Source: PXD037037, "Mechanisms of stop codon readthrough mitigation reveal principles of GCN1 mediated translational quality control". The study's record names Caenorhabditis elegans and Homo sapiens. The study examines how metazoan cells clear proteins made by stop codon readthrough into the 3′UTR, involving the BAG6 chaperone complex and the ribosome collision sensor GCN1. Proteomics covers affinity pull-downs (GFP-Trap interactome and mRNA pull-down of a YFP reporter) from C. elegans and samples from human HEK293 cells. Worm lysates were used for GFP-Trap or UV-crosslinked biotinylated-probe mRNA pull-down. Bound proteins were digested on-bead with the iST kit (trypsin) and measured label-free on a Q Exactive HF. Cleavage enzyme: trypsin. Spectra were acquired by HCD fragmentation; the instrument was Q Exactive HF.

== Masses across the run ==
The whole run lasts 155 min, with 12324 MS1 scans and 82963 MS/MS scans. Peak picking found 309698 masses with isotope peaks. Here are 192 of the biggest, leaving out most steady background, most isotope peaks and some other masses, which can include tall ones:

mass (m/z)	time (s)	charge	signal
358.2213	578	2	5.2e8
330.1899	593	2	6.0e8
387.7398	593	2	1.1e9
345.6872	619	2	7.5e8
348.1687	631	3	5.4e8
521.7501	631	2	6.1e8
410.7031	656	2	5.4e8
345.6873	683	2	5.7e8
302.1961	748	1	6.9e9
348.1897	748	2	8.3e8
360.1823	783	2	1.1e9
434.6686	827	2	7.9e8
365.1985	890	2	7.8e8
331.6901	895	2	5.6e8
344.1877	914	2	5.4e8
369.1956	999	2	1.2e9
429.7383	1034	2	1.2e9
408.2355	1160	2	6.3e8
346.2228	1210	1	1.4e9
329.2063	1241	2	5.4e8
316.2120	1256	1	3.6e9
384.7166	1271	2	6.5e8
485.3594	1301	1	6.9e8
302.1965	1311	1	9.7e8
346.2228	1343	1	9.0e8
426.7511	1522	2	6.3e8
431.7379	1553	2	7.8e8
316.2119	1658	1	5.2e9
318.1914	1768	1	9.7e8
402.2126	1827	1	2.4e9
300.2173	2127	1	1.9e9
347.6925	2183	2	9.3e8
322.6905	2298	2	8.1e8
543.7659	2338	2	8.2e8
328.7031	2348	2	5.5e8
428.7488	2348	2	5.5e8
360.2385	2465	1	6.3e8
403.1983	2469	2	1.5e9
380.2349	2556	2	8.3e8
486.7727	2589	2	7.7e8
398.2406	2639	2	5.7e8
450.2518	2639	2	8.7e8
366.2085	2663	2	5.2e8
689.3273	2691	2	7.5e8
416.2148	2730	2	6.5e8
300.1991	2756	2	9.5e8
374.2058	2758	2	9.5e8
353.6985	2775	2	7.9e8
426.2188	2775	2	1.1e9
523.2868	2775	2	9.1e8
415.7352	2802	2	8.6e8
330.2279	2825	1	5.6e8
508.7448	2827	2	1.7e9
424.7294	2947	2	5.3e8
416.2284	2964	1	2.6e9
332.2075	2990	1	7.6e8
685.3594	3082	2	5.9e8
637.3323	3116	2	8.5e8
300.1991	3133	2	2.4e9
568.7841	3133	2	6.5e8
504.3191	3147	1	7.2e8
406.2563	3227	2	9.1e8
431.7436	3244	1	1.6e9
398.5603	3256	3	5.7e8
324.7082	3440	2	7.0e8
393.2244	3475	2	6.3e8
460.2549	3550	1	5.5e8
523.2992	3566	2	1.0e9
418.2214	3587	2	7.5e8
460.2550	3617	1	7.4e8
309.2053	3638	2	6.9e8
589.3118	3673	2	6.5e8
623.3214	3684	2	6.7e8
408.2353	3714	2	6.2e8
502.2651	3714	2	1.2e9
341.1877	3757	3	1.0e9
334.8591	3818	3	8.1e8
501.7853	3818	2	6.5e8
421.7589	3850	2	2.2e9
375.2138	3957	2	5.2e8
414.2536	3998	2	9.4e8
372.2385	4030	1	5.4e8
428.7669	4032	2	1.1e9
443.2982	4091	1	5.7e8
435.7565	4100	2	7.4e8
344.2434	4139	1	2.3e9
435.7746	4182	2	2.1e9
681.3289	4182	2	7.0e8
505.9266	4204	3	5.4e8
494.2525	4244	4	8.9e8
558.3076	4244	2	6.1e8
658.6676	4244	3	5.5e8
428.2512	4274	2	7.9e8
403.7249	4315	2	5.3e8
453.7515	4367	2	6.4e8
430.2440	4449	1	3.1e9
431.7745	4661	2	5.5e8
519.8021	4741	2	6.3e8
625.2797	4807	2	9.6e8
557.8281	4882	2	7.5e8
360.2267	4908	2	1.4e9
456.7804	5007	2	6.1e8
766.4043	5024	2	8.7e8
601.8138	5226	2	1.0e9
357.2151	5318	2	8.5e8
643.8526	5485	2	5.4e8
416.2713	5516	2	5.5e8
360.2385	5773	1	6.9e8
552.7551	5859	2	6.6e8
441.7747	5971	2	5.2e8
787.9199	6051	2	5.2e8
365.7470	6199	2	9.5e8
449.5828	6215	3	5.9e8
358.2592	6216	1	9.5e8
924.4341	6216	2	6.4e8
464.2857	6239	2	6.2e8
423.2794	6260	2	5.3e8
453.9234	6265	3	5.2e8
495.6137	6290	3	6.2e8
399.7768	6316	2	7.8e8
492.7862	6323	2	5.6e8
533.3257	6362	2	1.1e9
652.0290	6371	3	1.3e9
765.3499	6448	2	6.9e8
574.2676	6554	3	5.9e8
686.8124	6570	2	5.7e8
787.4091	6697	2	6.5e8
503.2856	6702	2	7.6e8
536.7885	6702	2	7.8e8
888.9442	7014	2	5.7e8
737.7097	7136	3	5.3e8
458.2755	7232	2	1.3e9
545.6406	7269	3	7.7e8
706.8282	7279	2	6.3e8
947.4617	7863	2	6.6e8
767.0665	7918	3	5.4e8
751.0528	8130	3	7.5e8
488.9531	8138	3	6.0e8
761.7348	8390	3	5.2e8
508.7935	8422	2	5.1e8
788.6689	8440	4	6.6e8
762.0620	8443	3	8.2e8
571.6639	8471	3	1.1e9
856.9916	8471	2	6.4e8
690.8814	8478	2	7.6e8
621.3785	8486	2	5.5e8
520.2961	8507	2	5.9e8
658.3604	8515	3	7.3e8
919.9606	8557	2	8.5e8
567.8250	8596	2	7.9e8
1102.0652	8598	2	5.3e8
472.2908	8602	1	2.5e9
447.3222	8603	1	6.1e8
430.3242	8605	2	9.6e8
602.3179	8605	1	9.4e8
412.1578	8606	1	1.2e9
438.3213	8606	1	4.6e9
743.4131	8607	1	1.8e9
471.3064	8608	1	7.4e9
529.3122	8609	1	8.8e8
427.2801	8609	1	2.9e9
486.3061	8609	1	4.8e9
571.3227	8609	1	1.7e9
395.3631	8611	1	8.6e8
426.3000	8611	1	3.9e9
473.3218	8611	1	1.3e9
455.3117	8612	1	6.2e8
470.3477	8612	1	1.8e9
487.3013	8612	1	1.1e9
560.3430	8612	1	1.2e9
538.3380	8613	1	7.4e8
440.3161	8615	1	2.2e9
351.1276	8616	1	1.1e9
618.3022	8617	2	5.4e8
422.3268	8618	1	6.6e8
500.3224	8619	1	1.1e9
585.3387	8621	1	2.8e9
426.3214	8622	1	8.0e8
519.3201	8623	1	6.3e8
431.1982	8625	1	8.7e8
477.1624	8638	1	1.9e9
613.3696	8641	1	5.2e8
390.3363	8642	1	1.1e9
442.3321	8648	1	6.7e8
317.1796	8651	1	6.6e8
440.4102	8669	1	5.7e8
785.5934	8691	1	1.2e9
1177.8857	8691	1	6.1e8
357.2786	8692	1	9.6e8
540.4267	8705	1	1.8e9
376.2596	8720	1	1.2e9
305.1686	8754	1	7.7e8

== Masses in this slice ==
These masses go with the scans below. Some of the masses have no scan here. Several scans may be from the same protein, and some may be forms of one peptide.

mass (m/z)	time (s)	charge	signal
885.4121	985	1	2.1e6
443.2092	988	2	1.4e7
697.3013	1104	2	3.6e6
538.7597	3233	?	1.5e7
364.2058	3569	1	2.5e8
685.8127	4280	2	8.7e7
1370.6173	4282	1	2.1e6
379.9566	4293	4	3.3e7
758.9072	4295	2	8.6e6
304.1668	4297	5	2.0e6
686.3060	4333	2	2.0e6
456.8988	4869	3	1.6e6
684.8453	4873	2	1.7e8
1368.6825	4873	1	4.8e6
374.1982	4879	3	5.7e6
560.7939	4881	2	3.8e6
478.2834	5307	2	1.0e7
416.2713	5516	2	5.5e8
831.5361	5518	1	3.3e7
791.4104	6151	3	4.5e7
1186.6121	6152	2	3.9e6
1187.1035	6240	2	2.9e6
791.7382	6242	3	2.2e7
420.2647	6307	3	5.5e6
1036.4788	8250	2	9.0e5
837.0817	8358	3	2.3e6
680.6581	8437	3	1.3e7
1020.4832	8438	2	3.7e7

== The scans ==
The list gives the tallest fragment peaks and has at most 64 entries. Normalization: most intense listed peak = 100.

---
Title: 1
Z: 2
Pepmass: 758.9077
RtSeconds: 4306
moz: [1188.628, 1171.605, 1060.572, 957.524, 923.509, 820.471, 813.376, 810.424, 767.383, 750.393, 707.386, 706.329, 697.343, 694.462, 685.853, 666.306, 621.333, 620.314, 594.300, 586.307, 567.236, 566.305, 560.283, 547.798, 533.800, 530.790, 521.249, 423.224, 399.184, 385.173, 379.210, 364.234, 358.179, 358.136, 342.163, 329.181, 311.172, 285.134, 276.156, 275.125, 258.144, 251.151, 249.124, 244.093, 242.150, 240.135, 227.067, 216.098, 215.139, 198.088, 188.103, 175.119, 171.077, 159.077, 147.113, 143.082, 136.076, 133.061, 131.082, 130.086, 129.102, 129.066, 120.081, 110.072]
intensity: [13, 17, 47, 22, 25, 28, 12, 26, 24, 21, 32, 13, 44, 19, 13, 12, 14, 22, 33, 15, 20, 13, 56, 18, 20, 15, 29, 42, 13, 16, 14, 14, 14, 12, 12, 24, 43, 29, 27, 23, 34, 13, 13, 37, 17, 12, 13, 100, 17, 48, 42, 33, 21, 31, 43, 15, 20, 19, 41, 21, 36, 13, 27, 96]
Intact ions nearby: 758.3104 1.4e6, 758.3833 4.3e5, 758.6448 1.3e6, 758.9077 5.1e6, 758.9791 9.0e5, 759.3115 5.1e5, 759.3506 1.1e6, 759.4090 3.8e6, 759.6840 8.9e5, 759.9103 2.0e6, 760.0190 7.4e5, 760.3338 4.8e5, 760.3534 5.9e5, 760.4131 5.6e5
Putative peptide: NTIQHLIHHFEK [99%]
Marked peaks:
110.072 → H immonium
120.081 → F immonium
129.102 → y1-H2O
130.086 → y1-NH3
147.113 → y1
188.103 → a2
198.088 → b2-H2O
215.139 → int(TI)
216.098 → b2
242.150 → int(IQ)
251.151 → int(HL)
258.144 → y2-H2O
275.125 → int(HH)
276.156 → y2
285.134 → int(HF)
311.172 → b3-H2O
329.181 → b3
364.234 → int(HLI)
379.210 → int(IQH)
423.224 → y3
530.790 → y8^2
547.798 → b9^2
560.283 → y4
566.305 → a5
586.307 → y9-NH3^2
594.300 → b5
621.333 → b10^2
685.853 → b11^2
697.343 → y5
707.386 → b6
750.393 → parent-NH3^2
810.424 → y6
820.471 → b7
923.509 → y7
957.524 → b8
1060.572 → y8
1171.605 → y9-NH3
1188.628 → y9

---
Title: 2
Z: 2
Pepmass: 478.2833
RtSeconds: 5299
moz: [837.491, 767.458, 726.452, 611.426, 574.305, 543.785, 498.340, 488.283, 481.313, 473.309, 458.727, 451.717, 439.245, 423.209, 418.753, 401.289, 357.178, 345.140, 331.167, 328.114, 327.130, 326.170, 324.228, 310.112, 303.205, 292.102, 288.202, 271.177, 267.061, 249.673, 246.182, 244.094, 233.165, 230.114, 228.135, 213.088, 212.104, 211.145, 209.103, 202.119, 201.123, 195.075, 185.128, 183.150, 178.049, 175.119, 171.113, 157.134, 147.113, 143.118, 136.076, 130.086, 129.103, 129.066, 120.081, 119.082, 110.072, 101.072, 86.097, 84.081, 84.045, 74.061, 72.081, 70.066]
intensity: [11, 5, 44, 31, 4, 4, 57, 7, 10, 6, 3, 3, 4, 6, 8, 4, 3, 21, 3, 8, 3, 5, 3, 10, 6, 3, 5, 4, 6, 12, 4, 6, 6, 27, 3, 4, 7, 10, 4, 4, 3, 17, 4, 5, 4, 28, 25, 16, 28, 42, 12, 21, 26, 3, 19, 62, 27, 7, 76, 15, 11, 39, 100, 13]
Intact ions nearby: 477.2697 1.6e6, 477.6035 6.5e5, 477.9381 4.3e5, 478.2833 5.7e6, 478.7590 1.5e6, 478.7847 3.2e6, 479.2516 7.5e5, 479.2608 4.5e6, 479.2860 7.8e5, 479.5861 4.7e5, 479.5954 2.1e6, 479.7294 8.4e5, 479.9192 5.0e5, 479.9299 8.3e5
Putative peptide: TQDLPLIR [99%]
Marked peaks:
70.066 → P immonium
74.061 → a1
84.045 → Q-NH3 immonium
86.097 → L/I immonium
101.072 → Q immonium
175.119 → y1
183.150 → int(LP-CO)
202.119 → a2
211.145 → int(LP)
212.104 → b2-H2O
213.088 → b2-NH3
230.114 → b2
244.094 → int(QD)
249.673 → y4^2
271.177 → y2-NH3
288.202 → y2
324.228 → int(LPL)
326.170 → int(DLP)
327.130 → b3-H2O
328.114 → b3-NH3
345.140 → b3
357.178 → int(QDL)
401.289 → y3
418.753 → y7-H2O^2
481.313 → y4-NH3
498.340 → y4
611.426 → y5
726.452 → y6
837.491 → y7-NH3

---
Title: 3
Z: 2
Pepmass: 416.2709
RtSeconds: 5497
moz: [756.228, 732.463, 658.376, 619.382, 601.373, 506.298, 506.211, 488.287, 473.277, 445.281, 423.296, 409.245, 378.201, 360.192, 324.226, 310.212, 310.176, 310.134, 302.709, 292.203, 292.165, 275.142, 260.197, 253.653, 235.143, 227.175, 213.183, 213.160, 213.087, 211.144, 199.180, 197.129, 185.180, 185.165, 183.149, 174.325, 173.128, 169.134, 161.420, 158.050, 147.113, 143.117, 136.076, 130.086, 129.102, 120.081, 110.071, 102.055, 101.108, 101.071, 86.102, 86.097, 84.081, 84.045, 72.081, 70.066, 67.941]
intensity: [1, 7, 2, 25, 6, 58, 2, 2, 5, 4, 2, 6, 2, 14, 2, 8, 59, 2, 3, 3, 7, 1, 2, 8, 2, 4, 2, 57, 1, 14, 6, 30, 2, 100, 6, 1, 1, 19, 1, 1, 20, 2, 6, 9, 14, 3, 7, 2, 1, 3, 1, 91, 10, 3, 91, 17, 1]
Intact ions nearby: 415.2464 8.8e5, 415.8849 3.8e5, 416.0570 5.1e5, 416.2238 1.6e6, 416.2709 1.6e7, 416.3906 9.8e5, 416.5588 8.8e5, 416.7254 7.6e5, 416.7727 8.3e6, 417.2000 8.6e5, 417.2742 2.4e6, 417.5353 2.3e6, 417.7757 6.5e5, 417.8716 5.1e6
Putative peptide: VLLPVYK [99%]
Marked peaks:
70.066 → P immonium
72.081 → V immonium
84.081 → K-NH3 immonium
86.097 → L/I immonium
101.108 → K immonium
129.102 → y1-H2O
130.086 → y1-NH3
136.076 → Y immonium
147.113 → y1
169.134 → int(PV-CO)
183.149 → int(LP-CO)
185.165 → a2
197.129 → int(PV)
199.180 → int(LL-CO)
211.144 → int(LP)
213.160 → b2
227.175 → int(LL)
253.653 → y4^2
292.165 → y2-H2O
310.176 → y2
310.212 → int(LPV)
324.226 → int(LLP)
360.192 → int(PVY)
409.245 → y3
423.296 → b4
473.277 → int(LPVY)
488.287 → y4-H2O
506.298 → y4
619.382 → y5
732.463 → y6

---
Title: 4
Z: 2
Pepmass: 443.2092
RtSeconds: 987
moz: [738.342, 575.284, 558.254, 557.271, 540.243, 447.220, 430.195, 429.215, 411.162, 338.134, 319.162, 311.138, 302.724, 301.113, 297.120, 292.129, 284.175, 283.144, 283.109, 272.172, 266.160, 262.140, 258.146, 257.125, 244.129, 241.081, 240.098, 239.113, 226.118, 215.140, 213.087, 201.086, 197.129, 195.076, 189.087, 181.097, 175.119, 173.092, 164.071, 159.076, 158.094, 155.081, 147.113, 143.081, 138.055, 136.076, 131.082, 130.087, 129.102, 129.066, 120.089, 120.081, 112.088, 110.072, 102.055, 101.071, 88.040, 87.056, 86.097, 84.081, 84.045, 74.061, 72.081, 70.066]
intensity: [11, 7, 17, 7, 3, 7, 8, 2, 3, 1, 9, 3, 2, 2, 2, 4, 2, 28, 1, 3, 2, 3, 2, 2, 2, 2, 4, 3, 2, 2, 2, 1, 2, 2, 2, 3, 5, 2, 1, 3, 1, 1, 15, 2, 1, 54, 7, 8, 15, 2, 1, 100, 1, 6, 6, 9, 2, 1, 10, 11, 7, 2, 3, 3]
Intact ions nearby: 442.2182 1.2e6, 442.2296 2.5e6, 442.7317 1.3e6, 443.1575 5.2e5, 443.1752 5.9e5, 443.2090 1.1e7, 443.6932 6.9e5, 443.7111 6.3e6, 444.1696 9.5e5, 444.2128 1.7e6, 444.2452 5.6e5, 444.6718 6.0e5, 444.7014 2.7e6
Putative peptide: FYQQGDK [99%]
Marked peaks:
84.045 → Q-NH3 immonium
84.081 → K-NH3 immonium
88.040 → D immonium
101.071 → Q immonium
120.081 → F immonium
129.102 → y1-H2O
130.087 → y1-NH3
136.076 → Y immonium
147.113 → y1
244.129 → y2-H2O
257.125 → int(QQ)
262.140 → y2
283.144 → a2
292.129 → int(YQ)
301.113 → int(QGD)
311.138 → b2
319.162 → y3
429.215 → y4-H2O
430.195 → y4-NH3
447.220 → y4
557.271 → y5-H2O
558.254 → y5-NH3
575.284 → y5
738.342 → y6

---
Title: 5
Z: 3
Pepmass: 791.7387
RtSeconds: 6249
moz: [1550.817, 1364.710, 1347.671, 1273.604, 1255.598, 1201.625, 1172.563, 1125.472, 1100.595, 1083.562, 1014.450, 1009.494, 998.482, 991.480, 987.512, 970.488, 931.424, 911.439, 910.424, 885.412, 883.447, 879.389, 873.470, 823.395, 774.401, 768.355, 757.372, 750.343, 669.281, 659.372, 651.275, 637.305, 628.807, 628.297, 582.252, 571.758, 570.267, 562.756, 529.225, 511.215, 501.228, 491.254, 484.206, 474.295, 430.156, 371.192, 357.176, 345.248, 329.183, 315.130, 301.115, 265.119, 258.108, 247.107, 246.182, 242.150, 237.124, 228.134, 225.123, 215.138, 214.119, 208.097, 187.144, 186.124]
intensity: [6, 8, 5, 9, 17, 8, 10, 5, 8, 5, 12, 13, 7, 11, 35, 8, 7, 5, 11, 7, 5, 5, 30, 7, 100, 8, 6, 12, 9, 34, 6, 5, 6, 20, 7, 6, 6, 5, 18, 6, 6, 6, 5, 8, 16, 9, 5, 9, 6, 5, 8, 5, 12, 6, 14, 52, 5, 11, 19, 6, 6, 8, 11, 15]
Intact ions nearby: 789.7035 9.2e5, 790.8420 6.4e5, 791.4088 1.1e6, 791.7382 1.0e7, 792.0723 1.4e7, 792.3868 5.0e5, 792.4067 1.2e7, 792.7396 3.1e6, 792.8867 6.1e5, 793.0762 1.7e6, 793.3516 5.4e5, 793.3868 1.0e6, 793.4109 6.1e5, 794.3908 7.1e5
Putative peptide: LQESEVHSVYTLNVN[+0.9840]GQEVVK [99%]
Marked peaks:
186.124 → int(NV-CO)
187.144 → int(TL-CO)
214.119 → int(NV)
215.138 → int(TL)
225.123 → b2-NH3
228.134 → int(LN)
237.124 → int(YT-CO)
242.150 → b2
246.182 → y2
247.107 → int(YT-H2O)
258.108 → int(QE)
265.119 → int(YT)
301.115 → int(N[+0.9840]GQ)
315.130 → int(GQE)
329.183 → int(TLN)
345.248 → y3
357.176 → int(QEV)
371.192 → b3
430.156 → int(N[+0.9840]GQE)
474.295 → y4
628.297 → b11-H2O^2
637.305 → b11^2
659.372 → y6
757.372 → y7-NH3
774.401 → y7
823.395 → b7
873.470 → y8
910.424 → b8
970.488 → y9-NH3
987.512 → y9
991.480 → b9-H2O
1009.494 → b9
1083.562 → y10-NH3
1100.595 → y10
1172.563 → b10
1255.598 → b11-H2O
1273.604 → b11
1347.671 → y12-NH3
1364.710 → y12
1550.817 → y14

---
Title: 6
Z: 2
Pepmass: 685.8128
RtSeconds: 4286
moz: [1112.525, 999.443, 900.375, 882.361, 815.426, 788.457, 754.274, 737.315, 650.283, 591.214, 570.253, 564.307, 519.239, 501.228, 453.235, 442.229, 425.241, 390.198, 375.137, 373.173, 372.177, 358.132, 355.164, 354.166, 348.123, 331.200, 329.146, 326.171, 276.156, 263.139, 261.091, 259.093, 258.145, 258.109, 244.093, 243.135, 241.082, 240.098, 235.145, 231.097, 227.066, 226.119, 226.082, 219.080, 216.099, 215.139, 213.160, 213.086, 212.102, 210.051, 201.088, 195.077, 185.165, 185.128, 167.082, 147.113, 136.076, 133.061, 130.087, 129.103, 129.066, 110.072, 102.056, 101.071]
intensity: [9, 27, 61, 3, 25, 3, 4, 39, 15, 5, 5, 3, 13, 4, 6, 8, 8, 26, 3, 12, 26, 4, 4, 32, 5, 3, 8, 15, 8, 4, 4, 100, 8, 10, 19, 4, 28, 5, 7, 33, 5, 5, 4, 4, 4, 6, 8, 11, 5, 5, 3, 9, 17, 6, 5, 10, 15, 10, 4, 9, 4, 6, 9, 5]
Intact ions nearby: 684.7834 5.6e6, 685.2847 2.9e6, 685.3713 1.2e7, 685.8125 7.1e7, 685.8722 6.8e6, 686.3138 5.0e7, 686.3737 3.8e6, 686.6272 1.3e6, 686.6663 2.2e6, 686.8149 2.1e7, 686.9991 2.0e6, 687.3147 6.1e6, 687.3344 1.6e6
Putative peptide: EEIVYSMENEK [99%]
Marked peaks:
102.056 → a1
129.103 → y1-H2O
130.087 → y1-NH3
136.076 → Y immonium
147.113 → y1
185.165 → int(IV-CO)
213.160 → int(IV)
215.139 → int(EI-CO)
216.099 → int(EN-CO)
219.080 → int(SM)
226.082 → int(EN-H2O)
231.097 → a2
235.145 → int(VY-CO)
241.082 → b2-H2O
243.135 → int(EI)
244.093 → int(EN)
258.145 → y2-H2O
259.093 → b2
261.091 → int(ME)
263.139 → int(VY)
276.156 → y2
348.123 → int(SME)
354.166 → b3-H2O
372.177 → b3
373.173 → y3-NH3
390.198 → y3
453.235 → b4-H2O
501.228 → y4-H2O
519.239 → y4
650.283 → y5
737.315 → y6
882.361 → y7-H2O
900.375 → y7
999.443 → y8
1112.525 → y9

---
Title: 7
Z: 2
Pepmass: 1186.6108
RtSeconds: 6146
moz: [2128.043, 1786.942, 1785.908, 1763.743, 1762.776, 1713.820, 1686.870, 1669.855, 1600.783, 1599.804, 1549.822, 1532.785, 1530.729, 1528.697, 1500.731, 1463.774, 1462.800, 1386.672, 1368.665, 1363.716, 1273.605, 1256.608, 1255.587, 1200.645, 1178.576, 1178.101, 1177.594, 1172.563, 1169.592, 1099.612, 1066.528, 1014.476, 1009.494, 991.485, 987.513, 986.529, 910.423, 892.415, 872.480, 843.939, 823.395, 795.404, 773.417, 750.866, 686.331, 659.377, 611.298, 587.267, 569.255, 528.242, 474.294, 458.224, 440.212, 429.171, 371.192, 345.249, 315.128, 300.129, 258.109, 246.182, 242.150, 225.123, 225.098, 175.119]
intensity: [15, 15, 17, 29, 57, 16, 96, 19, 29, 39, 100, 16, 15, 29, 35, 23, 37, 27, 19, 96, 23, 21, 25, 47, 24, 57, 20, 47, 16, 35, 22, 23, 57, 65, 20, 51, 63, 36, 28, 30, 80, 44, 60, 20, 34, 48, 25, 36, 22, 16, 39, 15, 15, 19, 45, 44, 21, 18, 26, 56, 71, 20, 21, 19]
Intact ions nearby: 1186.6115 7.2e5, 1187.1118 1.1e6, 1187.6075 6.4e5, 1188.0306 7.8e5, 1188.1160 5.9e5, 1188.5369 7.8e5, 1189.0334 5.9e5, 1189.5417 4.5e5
Against scan 5, this peptide measures about 0.99 Da lighter. Recurring here: that scan's b8, b9, b10, b11, y2, y3, y4 and y6. Moved by the same mass: that scan's y7 to 773.417, y8 to 872.480, y9 to 986.529, y10 to 1099.612, y12 to 1363.716.
Putative peptide: LQESEVHSVYTLNVNGQEVVK [99%]
Marked peaks:
225.098 → int(HS)
225.123 → b2-NH3
242.150 → b2
246.182 → y2
258.109 → int(QE)
300.129 → int(NGQ)
315.128 → int(GQE)
345.249 → y3
371.192 → b3
429.171 → int(NGQE)
440.212 → b4-H2O
458.224 → b4
474.294 → y4
569.255 → b5-H2O
587.267 → b5
659.377 → y6
686.331 → b6
750.866 → b13^2
773.417 → y7
795.404 → a7
823.395 → b7
843.939 → y15^2
872.480 → y8
892.415 → b8-H2O
910.423 → b8
986.529 → y9
991.485 → b9-H2O
1009.494 → b9
1014.476 → b18^2
1099.612 → y10
1172.563 → b10
1177.594 → parent-H2O^2
1178.101 → parent-NH3^2
1200.645 → y11
1255.587 → b11-H2O
1273.605 → b11
1363.716 → y12
1368.665 → b12-H2O
1386.672 → b12
1462.800 → y13
1500.731 → b13
1532.785 → y14-NH3
1549.822 → y14
1599.804 → b14
1669.855 → y15-NH3
1686.870 → y15
1713.820 → b15

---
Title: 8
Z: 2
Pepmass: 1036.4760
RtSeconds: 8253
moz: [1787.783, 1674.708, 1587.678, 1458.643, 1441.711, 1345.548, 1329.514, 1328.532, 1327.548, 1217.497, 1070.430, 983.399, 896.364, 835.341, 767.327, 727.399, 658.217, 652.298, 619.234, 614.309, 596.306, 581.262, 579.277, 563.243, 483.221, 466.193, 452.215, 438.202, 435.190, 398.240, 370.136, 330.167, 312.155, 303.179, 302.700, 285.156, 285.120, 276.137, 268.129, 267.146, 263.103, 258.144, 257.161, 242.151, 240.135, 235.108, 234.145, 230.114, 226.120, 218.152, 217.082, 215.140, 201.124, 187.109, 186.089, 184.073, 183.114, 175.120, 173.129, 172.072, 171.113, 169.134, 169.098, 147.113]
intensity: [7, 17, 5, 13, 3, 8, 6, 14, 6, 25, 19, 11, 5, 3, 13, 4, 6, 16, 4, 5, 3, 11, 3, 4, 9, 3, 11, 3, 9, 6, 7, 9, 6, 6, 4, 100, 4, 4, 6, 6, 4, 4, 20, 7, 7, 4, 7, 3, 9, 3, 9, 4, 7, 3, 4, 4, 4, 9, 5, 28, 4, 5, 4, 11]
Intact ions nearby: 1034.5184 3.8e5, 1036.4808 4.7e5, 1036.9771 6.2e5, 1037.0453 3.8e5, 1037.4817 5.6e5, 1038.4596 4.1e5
Putative peptide: NGLISEIQFSSEDAEW[+31.9898]SK [90%]
Marked peaks:
147.113 → y1
171.113 → int(GL)
172.072 → b2
173.129 → int(IS-CO)
183.114 → int(IS-H2O)
201.124 → int(IS)
217.082 → int(SE)
234.145 → y2
235.108 → int(FS)
242.151 → int(IQ)
257.161 → a3
267.146 → b3-H2O
268.129 → b3-NH3
276.137 → int(QF)
285.156 → b3
312.155 → int(ISE-H2O)
330.167 → int(ISE)
398.240 → b4
435.190 → y3-NH3
452.215 → y3
563.243 → y4-H2O
581.262 → y4
596.306 → b6-H2O
614.309 → b6
652.298 → y5
727.399 → b7
767.327 → y6
896.364 → y7
983.399 → y8
1070.430 → y9
1217.497 → y10
1327.548 → y11-H2O
1328.532 → y11-NH3
1345.548 → y11
1458.643 → y12
1587.678 → y13
1674.708 → y14
1787.783 → y15

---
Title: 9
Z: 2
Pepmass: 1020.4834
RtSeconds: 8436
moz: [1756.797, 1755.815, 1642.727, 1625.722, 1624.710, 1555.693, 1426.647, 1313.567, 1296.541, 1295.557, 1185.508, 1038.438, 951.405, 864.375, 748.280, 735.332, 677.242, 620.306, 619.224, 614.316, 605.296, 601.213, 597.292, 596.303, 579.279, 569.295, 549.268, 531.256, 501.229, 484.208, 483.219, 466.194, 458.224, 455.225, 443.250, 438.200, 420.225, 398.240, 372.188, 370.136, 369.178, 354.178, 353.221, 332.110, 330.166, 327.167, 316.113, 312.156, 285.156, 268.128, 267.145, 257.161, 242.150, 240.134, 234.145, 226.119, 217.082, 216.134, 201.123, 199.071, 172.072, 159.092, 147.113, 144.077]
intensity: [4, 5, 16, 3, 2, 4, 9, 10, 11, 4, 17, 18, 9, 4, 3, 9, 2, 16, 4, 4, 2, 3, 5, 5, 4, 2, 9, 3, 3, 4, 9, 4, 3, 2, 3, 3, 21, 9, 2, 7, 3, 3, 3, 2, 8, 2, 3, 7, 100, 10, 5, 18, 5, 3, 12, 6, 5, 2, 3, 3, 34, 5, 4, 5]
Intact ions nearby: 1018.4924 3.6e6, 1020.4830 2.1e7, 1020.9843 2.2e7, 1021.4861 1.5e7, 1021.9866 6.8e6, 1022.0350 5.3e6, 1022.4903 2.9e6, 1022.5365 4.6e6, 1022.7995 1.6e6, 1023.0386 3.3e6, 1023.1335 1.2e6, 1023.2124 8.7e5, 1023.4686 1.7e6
Compared with scan 8, this peptide measures about 31.99 Da lighter. The peaks in common include that scan's b2, b3, b4, b6, y1 and y2. Moved by the same mass: that scan's y3 to 420.225, y4 to 549.268, y5 to 620.306, y6 to 735.332, y7 to 864.375.
Putative peptide: NGLISEIQFSSEDAEWSK [99%]
Marked peaks:
144.077 → a2
147.113 → y1
159.092 → W immonium
172.072 → b2
199.071 → int(SE-H2O)
201.123 → int(IS)
216.134 → y2-H2O
217.082 → int(SE)
234.145 → y2
242.150 → int(IQ)
257.161 → a3
267.145 → b3-H2O
268.128 → b3-NH3
285.156 → b3
312.156 → int(ISE-H2O)
316.113 → int(EDA)
330.166 → int(ISE)
332.110 → int(SED)
398.240 → b4
420.225 → y3
443.250 → int(LISE)
458.224 → int(SEIQ)
531.256 → y4-H2O
549.268 → y4
596.303 → b6-H2O
597.292 → b6-NH3
614.316 → b6
620.306 → y5
735.332 → y6
864.375 → y7
951.405 → y8
1038.438 → y9
1185.508 → y10
1295.557 → y11-H2O
1296.541 → y11-NH3
1313.567 → y11
1426.647 → y12
1555.693 → y13
1624.710 → y14-H2O
1625.722 → y14-H2O isotope
1642.727 → y14
1755.815 → y15

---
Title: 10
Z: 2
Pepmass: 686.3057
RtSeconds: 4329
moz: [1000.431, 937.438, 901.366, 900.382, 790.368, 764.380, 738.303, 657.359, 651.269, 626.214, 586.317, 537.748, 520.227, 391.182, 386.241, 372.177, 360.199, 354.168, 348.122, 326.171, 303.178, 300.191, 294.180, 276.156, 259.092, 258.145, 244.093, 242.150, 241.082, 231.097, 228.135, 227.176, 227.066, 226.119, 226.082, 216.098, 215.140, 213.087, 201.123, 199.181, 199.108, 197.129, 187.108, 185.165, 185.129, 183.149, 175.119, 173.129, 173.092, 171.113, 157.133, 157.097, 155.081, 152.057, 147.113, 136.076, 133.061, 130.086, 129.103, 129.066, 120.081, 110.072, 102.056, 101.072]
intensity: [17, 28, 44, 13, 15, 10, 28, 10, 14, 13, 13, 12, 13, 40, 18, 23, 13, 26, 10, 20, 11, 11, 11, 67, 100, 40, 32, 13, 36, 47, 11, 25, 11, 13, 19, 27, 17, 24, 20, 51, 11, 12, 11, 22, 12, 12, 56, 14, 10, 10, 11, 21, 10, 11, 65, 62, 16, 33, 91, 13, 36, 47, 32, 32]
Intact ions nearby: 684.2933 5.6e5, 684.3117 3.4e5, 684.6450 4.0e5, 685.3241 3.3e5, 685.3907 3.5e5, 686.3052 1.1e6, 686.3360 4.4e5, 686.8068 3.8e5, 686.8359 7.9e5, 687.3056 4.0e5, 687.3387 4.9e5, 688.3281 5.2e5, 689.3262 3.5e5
Against scan 6, the neutral mass is about 0.99 Da heavier. The peaks in common include scan 6's b2, b3, y1 and y2. Shifted by that mass: scan 6's y3 to 391.182, y4 to 520.227, y5 to 651.269, y6 to 738.303, y7 to 901.366.
Putative peptide: EEIVYSMEN[+0.9840]EK [99%]
Marked peaks:
102.056 → a1
129.103 → y1-H2O
130.086 → y1-NH3
136.076 → Y immonium
147.113 → y1
231.097 → a2
241.082 → b2-H2O
258.145 → y2-H2O
259.092 → b2
276.156 → y2
348.122 → int(SME)
354.168 → b3-H2O
372.177 → b3
391.182 → y3
520.227 → y4
651.269 → y5
738.303 → y6
901.366 → y7
1000.431 → y8

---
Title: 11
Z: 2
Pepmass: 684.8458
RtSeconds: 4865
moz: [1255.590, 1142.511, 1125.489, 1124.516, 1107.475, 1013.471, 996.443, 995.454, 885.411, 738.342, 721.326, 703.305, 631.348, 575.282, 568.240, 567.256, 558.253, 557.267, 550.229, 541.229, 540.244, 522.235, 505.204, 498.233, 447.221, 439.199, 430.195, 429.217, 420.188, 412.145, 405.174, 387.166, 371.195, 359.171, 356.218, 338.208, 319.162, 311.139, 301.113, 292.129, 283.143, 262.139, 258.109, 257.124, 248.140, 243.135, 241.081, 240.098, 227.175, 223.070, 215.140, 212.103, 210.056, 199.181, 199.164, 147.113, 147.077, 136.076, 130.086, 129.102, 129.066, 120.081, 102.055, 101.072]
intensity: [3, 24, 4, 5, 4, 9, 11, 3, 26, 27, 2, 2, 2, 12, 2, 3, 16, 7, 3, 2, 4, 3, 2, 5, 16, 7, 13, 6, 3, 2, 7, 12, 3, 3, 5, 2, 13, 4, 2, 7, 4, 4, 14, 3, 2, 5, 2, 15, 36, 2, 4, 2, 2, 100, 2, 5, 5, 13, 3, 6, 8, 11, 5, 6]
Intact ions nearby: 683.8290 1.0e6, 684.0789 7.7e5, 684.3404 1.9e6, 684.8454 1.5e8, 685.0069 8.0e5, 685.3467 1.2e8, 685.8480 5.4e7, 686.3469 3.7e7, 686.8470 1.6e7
Compared with scan 4, the neutral mass is about 483.27 Da heavier. Shared peaks include scan 4's y1, y2, y3, y4, y5 and y6.
Putative peptide: LIEQFYQQGDK [99%]
Marked peaks:
101.072 → Q immonium
102.055 → E immonium
120.081 → F immonium
129.102 → y1-H2O
130.086 → y1-NH3
136.076 → Y immonium
147.113 → y1
199.181 → a2
215.140 → int(IE-CO)
227.175 → b2
240.098 → int(EQ-H2O)
243.135 → int(IE)
257.124 → int(QQ)
258.109 → int(EQ)
262.139 → y2
283.143 → int(FY-CO)
292.129 → int(YQ)
301.113 → int(QGD)
311.139 → int(FY)
319.162 → y3
338.208 → b3-H2O
356.218 → b3
371.195 → int(IEQ)
387.166 → int(EQF-H2O)
405.174 → int(EQF)
420.188 → int(YQQ)
430.195 → y4-NH3
439.199 → int(QFY)
447.221 → y4
498.233 → y8-H2O^2
557.267 → y5-H2O
558.253 → y5-NH3
567.256 → int(QFYQ)
568.240 → int(EQFY)
575.282 → y5
631.348 → b5
738.342 → y6
885.411 → y7
995.454 → y8-H2O
996.443 → y8-NH3
1013.471 → y8
1125.489 → y9-NH3
1142.511 → y9
1255.590 → y10

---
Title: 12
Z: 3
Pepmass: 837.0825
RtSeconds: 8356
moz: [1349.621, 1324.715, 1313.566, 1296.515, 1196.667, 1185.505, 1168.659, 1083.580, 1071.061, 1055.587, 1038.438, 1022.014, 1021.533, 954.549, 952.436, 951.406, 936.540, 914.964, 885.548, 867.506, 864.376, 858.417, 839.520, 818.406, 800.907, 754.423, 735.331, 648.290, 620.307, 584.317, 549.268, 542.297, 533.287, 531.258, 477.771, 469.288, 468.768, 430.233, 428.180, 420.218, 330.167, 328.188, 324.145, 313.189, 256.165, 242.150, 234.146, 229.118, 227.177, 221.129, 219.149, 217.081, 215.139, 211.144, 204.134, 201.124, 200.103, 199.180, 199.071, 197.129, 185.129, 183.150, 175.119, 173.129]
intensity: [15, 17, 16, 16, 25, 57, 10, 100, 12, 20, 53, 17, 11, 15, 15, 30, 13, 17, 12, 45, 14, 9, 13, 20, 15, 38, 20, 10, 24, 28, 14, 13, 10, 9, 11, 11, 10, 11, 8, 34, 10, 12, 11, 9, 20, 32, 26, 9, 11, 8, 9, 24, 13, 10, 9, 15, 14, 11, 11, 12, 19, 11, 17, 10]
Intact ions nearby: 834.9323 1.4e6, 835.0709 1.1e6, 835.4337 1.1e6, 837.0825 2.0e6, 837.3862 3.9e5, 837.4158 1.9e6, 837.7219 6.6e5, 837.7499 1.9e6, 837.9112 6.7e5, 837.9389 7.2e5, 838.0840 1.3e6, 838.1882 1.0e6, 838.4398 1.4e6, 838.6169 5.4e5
Compared with scan 9, the neutral mass is about 469.27 Da heavier. Recurring here: that scan's y4, y5, y6, y7, y8, y9, y10 and y11. Moved by the same mass: that scan's b3 to 754.423 (b7 here), b4 to 867.506 (b8 here), b6 to 1083.580 (b10 here).
Putative peptide: AQIRN[+0.9840]GLISEIQFSSEDAEWSK [98%]
Marked peaks:
173.129 → int(IS-CO)
199.071 → int(SE-H2O)
199.180 → int(LI-CO)
200.103 → b2
201.124 → int(IS)
217.081 → int(SE)
227.177 → int(LI)
234.146 → y2
242.150 → int(QI)
313.189 → b3
330.167 → int(ISE)
468.768 → b9-H2O^2
469.288 → b4
477.771 → b9^2
531.258 → y4-H2O
533.287 → b10-H2O^2
542.297 → b10^2
549.268 → y4
584.317 → b5
620.307 → y5
735.331 → y6
754.423 → b7
864.376 → y7
867.506 → b8
951.406 → y8
1038.438 → y9
1055.587 → a10
1083.580 → b10
1185.505 → y10
1196.667 → b11
1313.566 → y11
1324.715 → b12

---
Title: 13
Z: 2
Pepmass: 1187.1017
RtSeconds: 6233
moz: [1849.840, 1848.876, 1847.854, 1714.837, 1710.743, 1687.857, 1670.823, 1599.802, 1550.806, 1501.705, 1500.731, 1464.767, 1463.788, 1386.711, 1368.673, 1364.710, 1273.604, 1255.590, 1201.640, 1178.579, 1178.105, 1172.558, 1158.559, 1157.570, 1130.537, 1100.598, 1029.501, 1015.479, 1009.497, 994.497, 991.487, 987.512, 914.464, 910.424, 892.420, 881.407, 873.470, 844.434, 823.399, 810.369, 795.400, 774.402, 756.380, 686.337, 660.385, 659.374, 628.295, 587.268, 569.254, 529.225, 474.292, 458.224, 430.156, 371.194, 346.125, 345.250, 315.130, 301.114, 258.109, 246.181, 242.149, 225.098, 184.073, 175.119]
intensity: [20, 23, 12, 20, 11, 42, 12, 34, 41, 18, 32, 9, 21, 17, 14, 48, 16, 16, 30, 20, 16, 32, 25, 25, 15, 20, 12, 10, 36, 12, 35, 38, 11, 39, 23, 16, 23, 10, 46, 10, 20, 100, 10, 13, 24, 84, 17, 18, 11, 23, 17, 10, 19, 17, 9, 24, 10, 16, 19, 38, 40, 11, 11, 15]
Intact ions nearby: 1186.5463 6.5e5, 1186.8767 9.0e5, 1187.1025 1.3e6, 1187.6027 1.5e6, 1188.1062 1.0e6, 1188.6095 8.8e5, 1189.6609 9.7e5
Same neutral mass as scan 5, at another charge and at about the same time. Recurring here: that scan's y4, y6, y7, y8, y9, y10, y12 and y14.
Putative peptide: LQESEVHSVYTLNVN[+0.9840]GQEVVK [99%]
Marked peaks:
225.098 → int(HS)
242.149 → b2
246.181 → y2
258.109 → int(QE)
301.114 → int(N[+0.9840]GQ)
315.130 → int(GQE)
345.250 → y3
346.125 → int(ESE)
371.194 → b3
430.156 → int(N[+0.9840]GQE)
458.224 → b4
474.292 → y4
569.254 → b5-H2O
587.268 → b5
628.295 → b11-H2O^2
659.374 → y6
686.337 → b6
756.380 → y7-H2O
774.402 → y7
795.400 → a7
823.399 → b7
844.434 → y15^2
873.470 → y8
892.420 → b8-H2O
910.424 → b8
987.512 → y9
991.487 → b9-H2O
1009.497 → b9
1100.598 → y10
1172.558 → b10
1178.105 → parent-H2O^2
1178.579 → parent-NH3^2
1201.640 → y11
1255.590 → b11-H2O
1273.604 → b11
1364.710 → y12
1368.673 → b12-H2O
1386.711 → b12
1463.788 → y13
1500.731 → b13
1550.806 → y14
1599.802 → b14
1670.823 → y15-NH3
1687.857 → y15
1714.837 → b15

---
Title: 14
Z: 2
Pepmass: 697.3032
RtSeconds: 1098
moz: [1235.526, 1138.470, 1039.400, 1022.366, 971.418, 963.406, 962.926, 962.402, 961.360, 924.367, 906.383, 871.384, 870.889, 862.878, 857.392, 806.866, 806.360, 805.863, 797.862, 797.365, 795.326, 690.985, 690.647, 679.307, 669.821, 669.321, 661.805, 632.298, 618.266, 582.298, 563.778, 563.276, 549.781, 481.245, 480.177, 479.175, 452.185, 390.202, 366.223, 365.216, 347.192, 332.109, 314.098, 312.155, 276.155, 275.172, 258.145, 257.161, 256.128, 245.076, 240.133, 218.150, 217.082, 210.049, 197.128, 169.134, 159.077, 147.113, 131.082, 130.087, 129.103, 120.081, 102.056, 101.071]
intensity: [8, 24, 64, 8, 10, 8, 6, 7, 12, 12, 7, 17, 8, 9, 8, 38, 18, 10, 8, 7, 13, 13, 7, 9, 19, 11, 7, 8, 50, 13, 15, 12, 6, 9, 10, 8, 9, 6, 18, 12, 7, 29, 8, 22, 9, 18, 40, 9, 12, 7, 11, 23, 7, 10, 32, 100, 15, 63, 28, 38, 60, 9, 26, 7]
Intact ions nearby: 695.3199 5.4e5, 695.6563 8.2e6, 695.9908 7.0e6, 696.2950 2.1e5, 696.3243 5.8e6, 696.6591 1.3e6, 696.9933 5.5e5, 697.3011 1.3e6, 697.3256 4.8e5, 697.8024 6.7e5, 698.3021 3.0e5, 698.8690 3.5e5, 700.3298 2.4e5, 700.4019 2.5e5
Putative peptide: SAPVDEM[+31.9898]NQDQK [90%]
Marked peaks:
101.071 → Q immonium
102.056 → E immonium
129.103 → y1-H2O
130.087 → y1-NH3
131.082 → a2
147.113 → y1
159.077 → b2
256.128 → b3
257.161 → y2-H2O
258.145 → y2-NH3
275.172 → y2
312.155 → int(PVD)
390.202 → y3
618.266 → y10^2
632.298 → y5
795.326 → y6
924.367 → y7
1022.366 → y8-NH3
1039.400 → y8
1138.470 → y9
1235.526 → y10

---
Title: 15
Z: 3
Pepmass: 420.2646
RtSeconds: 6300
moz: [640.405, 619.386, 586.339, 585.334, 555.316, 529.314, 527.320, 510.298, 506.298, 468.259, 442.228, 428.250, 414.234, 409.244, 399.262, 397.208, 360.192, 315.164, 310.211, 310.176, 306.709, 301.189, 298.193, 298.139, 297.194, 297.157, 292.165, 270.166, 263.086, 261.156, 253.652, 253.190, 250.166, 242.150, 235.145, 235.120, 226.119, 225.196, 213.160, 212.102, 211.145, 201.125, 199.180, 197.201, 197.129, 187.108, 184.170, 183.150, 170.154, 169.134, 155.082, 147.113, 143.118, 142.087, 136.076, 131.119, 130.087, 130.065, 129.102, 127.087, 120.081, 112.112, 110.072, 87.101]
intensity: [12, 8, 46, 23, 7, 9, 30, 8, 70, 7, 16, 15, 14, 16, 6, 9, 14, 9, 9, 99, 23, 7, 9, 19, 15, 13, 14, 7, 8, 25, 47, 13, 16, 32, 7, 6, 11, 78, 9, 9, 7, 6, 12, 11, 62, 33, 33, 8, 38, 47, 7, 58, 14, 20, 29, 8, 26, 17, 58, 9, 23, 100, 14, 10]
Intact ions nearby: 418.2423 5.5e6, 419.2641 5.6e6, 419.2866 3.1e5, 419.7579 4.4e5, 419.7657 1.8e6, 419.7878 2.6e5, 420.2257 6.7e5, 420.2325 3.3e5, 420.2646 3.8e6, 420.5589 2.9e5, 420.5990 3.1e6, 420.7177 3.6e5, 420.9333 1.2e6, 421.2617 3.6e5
Relative to scan 3, this peptide measures about 427.24 Da heavier. The peaks in common include scan 3's y1, y2, y3, y4, y4^2 and y5. Shifted by that mass: scan 3's b2 to 640.405 (b5 here).
Putative peptide: IQK[+58.0055]VLLPVYK [75%]
Marked peaks:
129.102 → y1-H2O
130.087 → y1-NH3
136.076 → Y immonium
147.113 → y1
242.150 → b2
253.652 → y4^2
292.165 → y2-H2O
310.176 → y2
310.211 → int(LPV)
360.192 → int(PVY)
399.262 → int(K[+58.0055]VL)
409.244 → y3
414.234 → int(QK[+58.0055]V)
428.250 → b3
506.298 → y4
510.298 → b4-NH3
527.320 → b4
619.386 → y5
640.405 → b5

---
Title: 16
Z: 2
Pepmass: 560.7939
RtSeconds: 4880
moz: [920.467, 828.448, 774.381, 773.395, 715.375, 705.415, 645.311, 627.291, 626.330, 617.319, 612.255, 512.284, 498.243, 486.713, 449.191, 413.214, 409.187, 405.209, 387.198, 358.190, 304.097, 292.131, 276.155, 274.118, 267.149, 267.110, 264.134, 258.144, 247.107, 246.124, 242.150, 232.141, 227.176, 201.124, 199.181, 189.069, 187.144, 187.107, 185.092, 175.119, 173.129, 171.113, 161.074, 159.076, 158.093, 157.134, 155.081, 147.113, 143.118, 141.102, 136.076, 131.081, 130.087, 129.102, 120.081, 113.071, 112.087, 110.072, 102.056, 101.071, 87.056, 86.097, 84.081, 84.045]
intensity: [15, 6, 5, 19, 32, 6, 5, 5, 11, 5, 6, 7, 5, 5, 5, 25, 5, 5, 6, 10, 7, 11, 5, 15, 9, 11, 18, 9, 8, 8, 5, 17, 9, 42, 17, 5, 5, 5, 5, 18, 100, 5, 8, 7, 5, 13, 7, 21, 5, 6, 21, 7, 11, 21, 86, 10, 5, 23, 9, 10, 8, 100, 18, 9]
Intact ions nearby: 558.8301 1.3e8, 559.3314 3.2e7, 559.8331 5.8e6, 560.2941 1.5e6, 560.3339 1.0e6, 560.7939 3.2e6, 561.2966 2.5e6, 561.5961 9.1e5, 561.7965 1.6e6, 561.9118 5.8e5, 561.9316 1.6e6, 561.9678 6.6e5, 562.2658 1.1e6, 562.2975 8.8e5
Putative peptide: SLFFNVHEK [99%]
Marked peaks:
84.045 → E-H2O immonium
84.081 → K-NH3 immonium
86.097 → L/I immonium
87.056 → N immonium
102.056 → E immonium
110.072 → H immonium
120.081 → F immonium
129.102 → y1-H2O
130.087 → y1-NH3
147.113 → y1
173.129 → a2
201.124 → b2
258.144 → y2-H2O
267.110 → int(HE)
276.155 → y2
387.198 → y6^2
409.187 → int(FFN)
413.214 → y3
498.243 → int(FNVH)
512.284 → y4
626.330 → y5
773.395 → y6
920.467 → y7

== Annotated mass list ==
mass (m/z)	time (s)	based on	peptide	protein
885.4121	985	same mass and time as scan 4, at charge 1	FYQQGDK	vit-5
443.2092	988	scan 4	FYQQGDK	vit-5
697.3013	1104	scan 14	SAPVDEM[+31.9898]NQDQK	vit-5
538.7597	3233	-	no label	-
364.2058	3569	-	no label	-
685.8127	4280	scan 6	EEIVYSMENEK	vit-5 (or a close relative)
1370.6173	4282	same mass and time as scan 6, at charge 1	EEIVYSMENEK	vit-5 (or a close relative)
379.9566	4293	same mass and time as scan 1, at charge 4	NTIQHLIHHFEK	vit-5 (or a close relative)
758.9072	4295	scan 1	NTIQHLIHHFEK	vit-5 (or a close relative)
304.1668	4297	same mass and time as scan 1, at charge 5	NTIQHLIHHFEK	vit-5 (or a close relative)
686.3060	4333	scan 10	EEIVYSMEN[+0.9840]EK	vit-5 (or a close relative)
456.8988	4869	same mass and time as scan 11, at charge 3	LIEQFYQQGDK	vit-5
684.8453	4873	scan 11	LIEQFYQQGDK	vit-5
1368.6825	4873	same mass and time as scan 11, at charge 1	LIEQFYQQGDK	vit-5
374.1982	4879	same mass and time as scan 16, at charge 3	SLFFNVHEK	vit-5 (or a close relative)
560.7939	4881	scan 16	SLFFNVHEK	vit-5 (or a close relative)
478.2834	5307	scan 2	TQDLPLIR	vit-5 (or a close relative)
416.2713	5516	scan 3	VLLPVYK	vit-5 (or a close relative)
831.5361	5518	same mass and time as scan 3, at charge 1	VLLPVYK	vit-5 (or a close relative)
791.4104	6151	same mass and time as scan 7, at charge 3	LQESEVHSVYTLNVNGQEVVK	vit-5
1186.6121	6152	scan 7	LQESEVHSVYTLNVNGQEVVK	vit-5
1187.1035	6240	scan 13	LQESEVHSVYTLNVN[+0.9840]GQEVVK	vit-5
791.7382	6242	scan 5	LQESEVHSVYTLNVN[+0.9840]GQEVVK	vit-5
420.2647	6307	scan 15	IQK[+58.0055]VLLPVYK (uncertain)	vit-5 (or a close relative), if the peptide is right
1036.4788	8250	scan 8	NGLISEIQFSSEDAEW[+31.9898]SK	vit-5
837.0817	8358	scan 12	AQIRN[+0.9840]GLISEIQFSSEDAEWSK	vit-5
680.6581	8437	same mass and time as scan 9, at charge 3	NGLISEIQFSSEDAEWSK	vit-5
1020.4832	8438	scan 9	NGLISEIQFSSEDAEWSK	vit-5

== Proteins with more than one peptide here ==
- Scans 1, 2, 3, 4, 5, 6, 7, 8, 9, 10, 11, 12, 13, 14 and 16: 11 peptides of Vitellogenin-5 (vit-5, P06125). These scans cover residues 113-134, 149-160, 168-176, 247-267, 294-315, 399-410, 473-480 and 561-567 of its 1603 residues. 5 of the peptides could also come from a close relative. Scan 15 may belong here too.